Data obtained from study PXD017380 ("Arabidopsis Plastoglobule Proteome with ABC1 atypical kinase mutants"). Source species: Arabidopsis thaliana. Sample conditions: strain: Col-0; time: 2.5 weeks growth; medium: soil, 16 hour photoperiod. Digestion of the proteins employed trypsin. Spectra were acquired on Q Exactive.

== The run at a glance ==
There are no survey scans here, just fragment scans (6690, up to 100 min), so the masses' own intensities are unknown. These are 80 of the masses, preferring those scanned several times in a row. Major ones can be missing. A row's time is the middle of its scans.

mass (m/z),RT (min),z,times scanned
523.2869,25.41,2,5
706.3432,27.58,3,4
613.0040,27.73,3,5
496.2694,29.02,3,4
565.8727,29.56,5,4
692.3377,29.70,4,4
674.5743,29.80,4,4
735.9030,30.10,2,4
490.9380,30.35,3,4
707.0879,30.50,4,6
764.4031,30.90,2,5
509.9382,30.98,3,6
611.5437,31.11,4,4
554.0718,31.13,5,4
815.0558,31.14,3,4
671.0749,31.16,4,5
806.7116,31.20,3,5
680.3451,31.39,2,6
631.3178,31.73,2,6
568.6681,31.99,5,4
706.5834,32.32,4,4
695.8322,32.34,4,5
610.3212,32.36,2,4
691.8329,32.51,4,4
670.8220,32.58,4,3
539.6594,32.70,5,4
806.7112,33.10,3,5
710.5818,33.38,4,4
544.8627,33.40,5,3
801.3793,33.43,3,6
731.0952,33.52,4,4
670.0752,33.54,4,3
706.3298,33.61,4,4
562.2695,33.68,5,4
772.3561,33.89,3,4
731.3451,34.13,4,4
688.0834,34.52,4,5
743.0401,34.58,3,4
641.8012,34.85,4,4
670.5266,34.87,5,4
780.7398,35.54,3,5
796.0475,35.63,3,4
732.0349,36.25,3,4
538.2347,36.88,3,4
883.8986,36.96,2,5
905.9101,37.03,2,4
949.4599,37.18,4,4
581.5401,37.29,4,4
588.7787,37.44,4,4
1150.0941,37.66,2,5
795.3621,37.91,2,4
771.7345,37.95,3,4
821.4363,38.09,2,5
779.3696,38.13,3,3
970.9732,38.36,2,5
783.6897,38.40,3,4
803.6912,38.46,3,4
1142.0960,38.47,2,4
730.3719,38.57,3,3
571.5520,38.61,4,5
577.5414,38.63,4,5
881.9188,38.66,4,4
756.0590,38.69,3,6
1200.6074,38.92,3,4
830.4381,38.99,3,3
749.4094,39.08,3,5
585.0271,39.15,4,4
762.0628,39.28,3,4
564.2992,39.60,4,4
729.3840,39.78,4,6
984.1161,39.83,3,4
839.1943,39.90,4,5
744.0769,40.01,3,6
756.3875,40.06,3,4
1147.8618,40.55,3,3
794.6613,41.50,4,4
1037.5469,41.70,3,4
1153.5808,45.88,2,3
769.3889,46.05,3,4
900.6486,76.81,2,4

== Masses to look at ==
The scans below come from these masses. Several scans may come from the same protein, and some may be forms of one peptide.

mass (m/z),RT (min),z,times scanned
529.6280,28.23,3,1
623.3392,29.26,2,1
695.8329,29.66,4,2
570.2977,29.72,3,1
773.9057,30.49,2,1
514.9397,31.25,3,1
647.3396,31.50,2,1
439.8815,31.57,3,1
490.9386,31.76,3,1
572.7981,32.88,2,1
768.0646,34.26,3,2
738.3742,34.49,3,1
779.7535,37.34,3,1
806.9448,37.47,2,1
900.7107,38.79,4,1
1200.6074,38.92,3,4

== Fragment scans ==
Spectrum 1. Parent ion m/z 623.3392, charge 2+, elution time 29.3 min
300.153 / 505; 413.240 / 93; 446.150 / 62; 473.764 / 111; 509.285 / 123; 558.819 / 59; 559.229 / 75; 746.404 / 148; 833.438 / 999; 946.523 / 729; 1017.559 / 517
Fragment ions: {"y7": 833.438, "y8 +L": 946.523, "y8²⁺": 473.764, "y10²⁺ +IG": 558.819, "b3 +EIG": 300.153, "b4 +L": 413.240}
Interpretation: EIGLLEESISR
ID confidence: fairly confident
Protein: Trichohyalin-like protein (DUF3444) (At4g27980, A0A178V490)

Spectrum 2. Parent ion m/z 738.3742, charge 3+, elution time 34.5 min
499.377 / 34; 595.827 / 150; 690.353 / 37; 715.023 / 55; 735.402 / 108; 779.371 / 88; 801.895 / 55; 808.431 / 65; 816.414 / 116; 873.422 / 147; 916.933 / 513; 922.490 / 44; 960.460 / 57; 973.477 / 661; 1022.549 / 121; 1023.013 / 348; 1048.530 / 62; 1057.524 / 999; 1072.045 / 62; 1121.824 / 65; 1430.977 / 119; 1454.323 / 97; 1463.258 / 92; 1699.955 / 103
Fragment ions: nothing assigned
Interpretation: unknown

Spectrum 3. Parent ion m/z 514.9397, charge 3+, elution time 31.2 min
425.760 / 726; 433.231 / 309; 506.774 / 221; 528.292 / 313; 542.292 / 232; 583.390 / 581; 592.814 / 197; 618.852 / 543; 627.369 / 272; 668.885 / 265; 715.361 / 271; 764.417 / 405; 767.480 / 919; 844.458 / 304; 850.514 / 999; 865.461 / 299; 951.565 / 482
Fragment ions: {"y4": 528.292, "y5 +V": 627.369, "y6 +H": 764.417, "y7 +T": 865.461, "y7²⁺": 433.231, "y8²⁺ +F": 506.774, "y9²⁺ +A": 542.292, "y10²⁺ +T": 592.814, "y13²⁺ +SSA": 715.361}
Interpretation: ISSATAFTHVLH[Oxidation]SR
ID confidence: leaning
Protein: Stress-response A/B barrel domain-containing protein UP3 (UP3, Q9SIP1), if the peptide is right

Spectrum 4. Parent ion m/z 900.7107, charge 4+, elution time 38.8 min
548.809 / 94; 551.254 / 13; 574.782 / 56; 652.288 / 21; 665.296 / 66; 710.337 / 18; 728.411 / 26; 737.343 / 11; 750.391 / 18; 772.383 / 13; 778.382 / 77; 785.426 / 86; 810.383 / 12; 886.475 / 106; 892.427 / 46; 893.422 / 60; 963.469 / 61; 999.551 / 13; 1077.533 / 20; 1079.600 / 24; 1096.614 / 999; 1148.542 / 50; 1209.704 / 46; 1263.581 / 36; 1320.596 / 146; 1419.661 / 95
Fragment ions: {"y7": 728.411, "y8 +G": 785.426, "y9 +T": 886.475, "y10 +L": 999.551, "y11 +P": 1096.614, "y11²⁺": 548.809, "y12 +I": 1209.704, "b6": 551.254, "b7 +N": 665.296, "b8 +I": 778.382, "b9 +N": 892.427, "b10 +A": 963.469, "b12 +NA": 1148.542, "b12²⁺": 574.782, "b13 +D": 1263.581, "b14 +G": 1320.596, "b15 +V": 1419.661, "b15²⁺": 710.337, "b17²⁺ +AE": 810.383, "y11-NH3": 1079.600, "b14-NH3²⁺": 652.288, "b16-NH3²⁺": 737.343, "a8": 750.391}
Interpretation: HAGDLGNINANADGVAETTIVDNQIPLTGPNSVVGR
ID confidence: fairly confident
Protein: Superoxide dismutase [Cu-Zn] 2, chloroplastic (CSD2, O78310)

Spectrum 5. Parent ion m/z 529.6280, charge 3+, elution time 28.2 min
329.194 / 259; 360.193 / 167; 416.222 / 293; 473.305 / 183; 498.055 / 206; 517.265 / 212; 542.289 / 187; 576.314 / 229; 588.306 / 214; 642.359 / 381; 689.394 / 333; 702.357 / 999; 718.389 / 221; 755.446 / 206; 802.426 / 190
Fragment ions: {"y3 +PGR": 329.194, "y4 +S": 416.222, "y5 +T": 517.265, "y6 +A": 588.306, "y7 +N": 702.357, "b5": 576.314, "b6 +I": 689.394, "b3-NH3": 360.193}
Interpretation: TFKAQIPVNATSPGR
ID confidence: confident
Protein: Probable plastid-lipid-associated protein 10, chloroplastic (PAP10, Q8W4F1)

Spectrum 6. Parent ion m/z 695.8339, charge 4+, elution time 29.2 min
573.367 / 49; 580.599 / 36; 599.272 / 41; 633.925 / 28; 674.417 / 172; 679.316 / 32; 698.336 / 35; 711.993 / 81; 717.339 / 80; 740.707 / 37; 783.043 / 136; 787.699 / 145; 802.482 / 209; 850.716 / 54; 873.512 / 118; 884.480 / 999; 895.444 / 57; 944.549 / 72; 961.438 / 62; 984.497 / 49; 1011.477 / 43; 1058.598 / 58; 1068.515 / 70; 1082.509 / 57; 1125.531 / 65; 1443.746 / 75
Fragment ions: nothing assigned
Interpretation: no confident match

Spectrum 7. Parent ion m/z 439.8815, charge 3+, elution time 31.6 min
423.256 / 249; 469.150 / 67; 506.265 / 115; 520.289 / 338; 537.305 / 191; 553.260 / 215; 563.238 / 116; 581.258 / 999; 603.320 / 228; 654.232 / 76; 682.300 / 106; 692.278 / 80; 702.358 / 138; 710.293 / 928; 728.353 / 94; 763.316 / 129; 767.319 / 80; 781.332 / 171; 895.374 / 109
Fragment ions: {"y3 +IYK": 423.256, "y4 +N": 537.305, "b6": 581.258, "b7 +E": 710.293, "b8 +A": 781.332, "b9 +N": 895.374, "b6-H2O": 563.238, "b7-H2O": 692.278, "b8-H2O": 763.316, "a6": 553.260, "a7": 682.300, "internal-SVE[Cation:Al]E": 469.150}
Interpretation: AGISVEEANIYK with an aluminium ion in place of three protons (+23.958 Da) (unlocalised)
ID confidence: tentative
Protein: Elongation factor P (EF-P) family protein (At3g08740, A0A654F590), if the peptide is right

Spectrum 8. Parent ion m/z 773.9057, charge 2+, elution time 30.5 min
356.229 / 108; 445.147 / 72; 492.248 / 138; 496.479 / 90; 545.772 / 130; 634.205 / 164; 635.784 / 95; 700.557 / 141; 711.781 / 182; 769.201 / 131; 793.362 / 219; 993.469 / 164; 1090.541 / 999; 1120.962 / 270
Fragment ions: {"y6": 492.248, "y9 +TAE": 793.362, "y11 +SL": 993.469, "y12 +P": 1090.541, "y12²⁺": 545.772}
Interpretation: ILETPSLTAEGSSGGK
ID confidence: fairly confident
Protein: Ras-related protein RABC1 (RABC1, O23657)

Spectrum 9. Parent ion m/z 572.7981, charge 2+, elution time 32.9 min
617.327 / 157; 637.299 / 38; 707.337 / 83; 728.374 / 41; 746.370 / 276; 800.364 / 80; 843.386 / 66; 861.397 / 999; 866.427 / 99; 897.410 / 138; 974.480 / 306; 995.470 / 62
Fragment ions: {"y5": 617.327, "y6 +E": 746.370, "y7 +D": 861.397, "y8 +I": 974.480, "y7-H2O": 843.386}
Interpretation: GLIDEEELAR
ID confidence: fairly confident
Protein: Flavin mononucleotide hydrolase 1, chloroplatic (FHY1, Q84VZ1)

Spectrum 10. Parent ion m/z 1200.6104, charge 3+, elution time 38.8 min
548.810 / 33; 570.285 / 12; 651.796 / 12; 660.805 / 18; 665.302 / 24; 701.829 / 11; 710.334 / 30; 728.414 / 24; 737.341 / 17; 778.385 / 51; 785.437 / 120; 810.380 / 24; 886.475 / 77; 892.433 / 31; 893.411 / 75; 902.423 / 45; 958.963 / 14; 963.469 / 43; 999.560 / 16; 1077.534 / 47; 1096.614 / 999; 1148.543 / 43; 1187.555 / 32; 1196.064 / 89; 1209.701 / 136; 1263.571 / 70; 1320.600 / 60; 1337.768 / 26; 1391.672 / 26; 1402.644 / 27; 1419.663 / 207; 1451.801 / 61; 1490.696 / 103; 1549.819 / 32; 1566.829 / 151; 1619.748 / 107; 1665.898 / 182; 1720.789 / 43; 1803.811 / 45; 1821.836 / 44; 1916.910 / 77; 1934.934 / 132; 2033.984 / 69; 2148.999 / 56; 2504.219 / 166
Same neutral mass as scan 4, at another charge and at about the same time. Shared peaks include that scan's b17²⁺, y7, y8, y9, y10, y11, y11²⁺ and y12.
Fragment ions: {"y7": 728.414, "y8 +G": 785.437, "y9 +T": 886.475, "y10 +L": 999.560, "y11 +P": 1096.614, "y11²⁺": 548.810, "y12 +I": 1209.701, "y13 +Q": 1337.768, "y14 +N": 1451.801, "y15 +D": 1566.829, "y16 +V": 1665.898, "b7": 665.302, "b8 +I": 778.385, "b9 +N": 892.433, "b10 +A": 963.469, "b12 +NA": 1148.543, "b13 +D": 1263.571, "b14 +G": 1320.600, "b14²⁺": 660.805, "b15 +V": 1419.663, "b15²⁺": 710.334, "b16 +A": 1490.696, "b17 +E": 1619.748, "b17²⁺": 810.380, "b18 +T": 1720.789, "b19 +T": 1821.836, "b20 +I": 1934.934, "b21 +V": 2033.984, "b22 +D": 2148.999, "b24²⁺ +NQ": 1196.064, "b25 +I": 2504.219, "y15-NH3": 1549.819, "b14-H2O²⁺": 651.796, "b15-NH3": 1402.644, "b15-NH3²⁺": 701.829, "b16-NH3²⁺": 737.341, "b19-H2O": 1803.811, "b19-H2O²⁺": 902.423, "b20-H2O": 1916.910, "b20-H2O²⁺": 958.963, "b24-NH3²⁺": 1187.555, "a15": 1391.672}
Interpretation: HAGDLGNINANADGVAETTIVDNQIPLTGPNSVVGR
ID confidence: confident
Protein: Superoxide dismutase [Cu-Zn] 2, chloroplastic (CSD2, O78310)

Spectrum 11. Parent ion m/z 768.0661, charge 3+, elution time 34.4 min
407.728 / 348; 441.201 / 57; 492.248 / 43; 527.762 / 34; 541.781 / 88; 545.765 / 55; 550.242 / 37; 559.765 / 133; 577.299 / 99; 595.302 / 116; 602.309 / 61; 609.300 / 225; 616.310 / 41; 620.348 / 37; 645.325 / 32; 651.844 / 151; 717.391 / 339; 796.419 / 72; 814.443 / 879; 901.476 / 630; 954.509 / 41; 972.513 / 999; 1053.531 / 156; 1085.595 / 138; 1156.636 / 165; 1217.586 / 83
Fragment ions: {"y7": 717.391, "y8 +P": 814.443, "y8²⁺": 407.728, "y9 +S": 901.476, "y10 +A": 972.513, "y11 +I": 1085.595, "y12 +A": 1156.636, "y20²⁺": 1053.531, "b11": 1217.586, "b11²⁺": 609.300, "y10-H2O": 954.509, "internal-PDVE": 441.201}
Interpretation: VPDVEKPSFM[Oxidation]AIASPPSLASSR
ID confidence: fairly confident
Protein: F9L1.8 protein (FNRL, Q9XI55)

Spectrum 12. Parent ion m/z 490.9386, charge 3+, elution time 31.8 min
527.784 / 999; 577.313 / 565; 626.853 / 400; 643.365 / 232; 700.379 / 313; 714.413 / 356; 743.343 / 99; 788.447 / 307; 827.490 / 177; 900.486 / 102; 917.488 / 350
Fragment ions: {"y7": 788.447, "y8 +E": 917.488, "y9²⁺ +H": 527.784, "y10²⁺ +V": 577.313, "y11²⁺ +V": 626.853, "y12²⁺ +F": 700.379}
Interpretation: AFVVHELKDDLGK
ID confidence: confident
Protein: Superoxide dismutase [Cu-Zn] 2, chloroplastic (CSD2, O78310)

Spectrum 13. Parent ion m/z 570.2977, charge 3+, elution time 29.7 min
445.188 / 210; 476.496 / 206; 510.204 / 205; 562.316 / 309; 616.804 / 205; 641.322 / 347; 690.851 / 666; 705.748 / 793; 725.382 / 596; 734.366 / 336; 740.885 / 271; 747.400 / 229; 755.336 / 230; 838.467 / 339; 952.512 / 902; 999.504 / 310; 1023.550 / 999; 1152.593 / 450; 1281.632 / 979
Fragment ions: {"y4": 562.316, "y5 +Y": 725.382, "y6 +I": 838.467, "y7 +N": 952.512, "y8 +A": 1023.550, "y9 +E": 1152.593, "y10 +E": 1281.632, "y10²⁺": 641.322, "y11²⁺ +V": 690.851, "y12²⁺ +S": 734.366}
Interpretation: AGISVEEANIYK[Carbamidomethyl]ETK
ID confidence: tentative
Runners-up: AGISVEEANIYKETK[Carbamidomethyl] [doubtful]; AGISVEEANIYKE[Carbamidomethyl]TK [doubtful]
Positional isomers that this scan does not fully resolve.
Protein: Elongation factor P (EF-P) family protein (At3g08740, A0A654F590), if the peptide is right

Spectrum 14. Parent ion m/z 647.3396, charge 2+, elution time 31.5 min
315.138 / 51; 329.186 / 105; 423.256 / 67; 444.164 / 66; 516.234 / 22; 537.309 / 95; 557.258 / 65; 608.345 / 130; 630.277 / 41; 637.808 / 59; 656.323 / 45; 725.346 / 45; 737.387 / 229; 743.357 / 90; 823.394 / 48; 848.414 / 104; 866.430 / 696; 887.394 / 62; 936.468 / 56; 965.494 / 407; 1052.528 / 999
Fragment ions: {"y3 +IYK": 423.256, "y4 +N": 537.309, "y5 +A": 608.345, "y6 +E": 737.387, "y7 +E": 866.430, "y8 +V": 965.494, "y9 +S": 1052.528, "b4": 329.186, "y7-H2O": 848.414}
Interpretation: AGISVEEANIYK
ID confidence: confident
Protein: Elongation factor P (EF-P) family protein (At3g08740, A0A654F590)

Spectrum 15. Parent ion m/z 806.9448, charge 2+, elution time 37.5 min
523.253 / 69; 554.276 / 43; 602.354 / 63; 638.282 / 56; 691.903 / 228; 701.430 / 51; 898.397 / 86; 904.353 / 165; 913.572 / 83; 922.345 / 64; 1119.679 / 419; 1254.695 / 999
Fragment ions: {"y6": 602.354, "y7 +V": 701.430, "y9 +LV": 913.572, "y12 +PED": 1254.695, "y13²⁺ +K": 691.903}
Interpretation: TEKPEDLVVALAEAK
ID confidence: fairly confident
Protein: Maf-like protein (At5g66550, A0A1P8BDL4)

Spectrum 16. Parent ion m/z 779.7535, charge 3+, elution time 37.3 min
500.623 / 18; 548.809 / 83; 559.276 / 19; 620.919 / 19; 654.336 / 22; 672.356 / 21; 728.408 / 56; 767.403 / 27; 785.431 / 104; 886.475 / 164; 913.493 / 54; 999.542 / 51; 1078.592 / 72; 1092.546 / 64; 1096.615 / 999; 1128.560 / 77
Relative to scan 10, the neutral mass is about 1262.57 Da lighter. The peaks in common include scan 10's y7, y8, y9, y11 and y11²⁺. Shifted by that mass: that scan's b19 to 559.276 (b6 here), b20 to 672.356 (b7 here).
Fragment ions: {"y7": 728.408, "y8 +G": 785.431, "y9 +T": 886.475, "y11 +PL": 1096.615, "y11²⁺": 548.809, "b6": 559.276, "b7 +I": 672.356, "b11": 1128.560, "y11-H2O": 1078.592}
Interpretation: GVAETTIVDNQIPLTGPNSVVGR
ID confidence: fairly confident
Protein: Superoxide dismutase [Cu-Zn] 2, chloroplastic (CSD2, O78310)

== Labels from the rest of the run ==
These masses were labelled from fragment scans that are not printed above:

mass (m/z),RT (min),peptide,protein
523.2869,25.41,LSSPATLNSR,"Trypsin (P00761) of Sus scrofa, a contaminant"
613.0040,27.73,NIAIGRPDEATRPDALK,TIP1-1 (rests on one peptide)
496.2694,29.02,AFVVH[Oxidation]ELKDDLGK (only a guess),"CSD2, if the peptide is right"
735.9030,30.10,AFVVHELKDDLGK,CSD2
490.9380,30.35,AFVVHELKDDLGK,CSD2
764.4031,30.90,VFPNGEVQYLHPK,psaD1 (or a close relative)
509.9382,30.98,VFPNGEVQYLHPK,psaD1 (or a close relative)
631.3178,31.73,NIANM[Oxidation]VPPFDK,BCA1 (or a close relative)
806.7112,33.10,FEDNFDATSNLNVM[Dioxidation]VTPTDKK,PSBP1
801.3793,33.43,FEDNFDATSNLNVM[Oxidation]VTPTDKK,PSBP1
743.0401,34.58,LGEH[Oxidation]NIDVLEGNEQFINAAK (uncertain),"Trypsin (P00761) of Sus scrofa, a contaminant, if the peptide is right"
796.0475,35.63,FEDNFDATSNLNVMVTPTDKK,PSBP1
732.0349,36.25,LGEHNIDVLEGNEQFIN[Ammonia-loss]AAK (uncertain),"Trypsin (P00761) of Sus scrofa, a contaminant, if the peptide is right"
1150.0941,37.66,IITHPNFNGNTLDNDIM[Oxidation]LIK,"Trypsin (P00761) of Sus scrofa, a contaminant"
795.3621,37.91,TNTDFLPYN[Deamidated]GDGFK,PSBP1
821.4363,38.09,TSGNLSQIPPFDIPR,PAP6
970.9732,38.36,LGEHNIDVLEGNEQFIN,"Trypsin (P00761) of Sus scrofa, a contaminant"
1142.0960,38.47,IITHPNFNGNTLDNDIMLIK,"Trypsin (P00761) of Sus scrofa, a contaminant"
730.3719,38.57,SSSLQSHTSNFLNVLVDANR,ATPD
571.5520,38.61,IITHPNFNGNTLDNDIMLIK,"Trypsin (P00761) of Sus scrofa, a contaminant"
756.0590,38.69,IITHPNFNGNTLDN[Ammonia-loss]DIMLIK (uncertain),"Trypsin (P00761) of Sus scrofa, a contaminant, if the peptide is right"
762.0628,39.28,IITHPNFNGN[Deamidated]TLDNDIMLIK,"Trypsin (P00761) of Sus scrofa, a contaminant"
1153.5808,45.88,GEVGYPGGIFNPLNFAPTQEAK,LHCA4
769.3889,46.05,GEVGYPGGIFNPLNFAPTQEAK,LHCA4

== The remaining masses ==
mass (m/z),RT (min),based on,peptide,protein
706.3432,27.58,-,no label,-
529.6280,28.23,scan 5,TFKAQIPVNATSPGR,PAP10
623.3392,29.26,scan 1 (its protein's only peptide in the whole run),EIGLLEESISR,Trichohyalin-like protein (DUF3444) (A0A178V490) (rests on one peptide)
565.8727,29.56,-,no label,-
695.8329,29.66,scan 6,no label,-
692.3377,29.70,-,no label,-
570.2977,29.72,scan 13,AGISVEEANIYK[Carbamidomethyl]ETK (uncertain),"Elongation factor P (EF-P) family protein (A0A654F590), if the peptide is right"
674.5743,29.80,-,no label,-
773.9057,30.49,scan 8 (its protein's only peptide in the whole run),ILETPSLTAEGSSGGK,RABC1 (rests on one peptide)
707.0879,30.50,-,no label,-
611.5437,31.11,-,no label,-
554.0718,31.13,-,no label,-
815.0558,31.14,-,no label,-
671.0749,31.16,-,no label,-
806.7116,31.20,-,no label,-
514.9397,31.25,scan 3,ISSATAFTHVLH[Oxidation]SR (uncertain),"UP3, if the peptide is right"
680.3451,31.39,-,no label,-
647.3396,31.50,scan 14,AGISVEEANIYK,Elongation factor P (EF-P) family protein (A0A654F590)
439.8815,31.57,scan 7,AGISVEEANIYK with an aluminium ion in place of three protons (+23.958 Da); the site is not settled (only a guess),"Elongation factor P (EF-P) family protein (A0A654F590), if the peptide is right"
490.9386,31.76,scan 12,AFVVHELKDDLGK,CSD2
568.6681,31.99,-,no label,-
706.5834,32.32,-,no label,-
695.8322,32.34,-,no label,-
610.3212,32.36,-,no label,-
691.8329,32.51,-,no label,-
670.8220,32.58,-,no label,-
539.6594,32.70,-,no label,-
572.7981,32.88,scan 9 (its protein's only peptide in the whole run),GLIDEEELAR,FHY1 (rests on one peptide)
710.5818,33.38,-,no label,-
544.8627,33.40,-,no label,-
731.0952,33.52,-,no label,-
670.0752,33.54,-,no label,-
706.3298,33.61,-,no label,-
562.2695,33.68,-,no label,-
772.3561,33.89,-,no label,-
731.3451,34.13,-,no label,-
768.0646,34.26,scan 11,VPDVEKPSFM[Oxidation]AIASPPSLASSR,FNRL
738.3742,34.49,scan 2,no label,-
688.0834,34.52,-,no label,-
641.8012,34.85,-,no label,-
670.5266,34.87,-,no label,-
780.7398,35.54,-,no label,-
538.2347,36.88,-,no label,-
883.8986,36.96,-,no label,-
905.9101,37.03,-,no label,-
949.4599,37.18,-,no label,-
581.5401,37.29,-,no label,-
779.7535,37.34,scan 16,GVAETTIVDNQIPLTGPNSVVGR,CSD2
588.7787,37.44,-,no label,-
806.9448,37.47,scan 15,TEKPEDLVVALAEAK,Maf-like protein (A0A1P8BDL4)
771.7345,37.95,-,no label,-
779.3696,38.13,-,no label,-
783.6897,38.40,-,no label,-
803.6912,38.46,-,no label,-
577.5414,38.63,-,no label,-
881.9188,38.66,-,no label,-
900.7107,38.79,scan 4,HAGDLGNINANADGVAETTIVDNQIPLTGPNSVVGR,CSD2
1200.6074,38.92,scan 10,HAGDLGNINANADGVAETTIVDNQIPLTGPNSVVGR,CSD2
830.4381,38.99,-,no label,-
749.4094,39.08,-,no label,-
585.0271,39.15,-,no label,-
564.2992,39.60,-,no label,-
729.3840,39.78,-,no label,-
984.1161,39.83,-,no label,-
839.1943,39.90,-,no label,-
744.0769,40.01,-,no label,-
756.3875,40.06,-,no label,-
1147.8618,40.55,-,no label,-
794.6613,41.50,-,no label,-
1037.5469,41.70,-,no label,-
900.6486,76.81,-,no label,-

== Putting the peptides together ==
- Scans 4, 10, 12 and 16: 3 peptides of Superoxide dismutase [Cu-Zn] 2, chloroplastic (CSD2, O78310). These scans cover residues 142-190 of its 216 residues.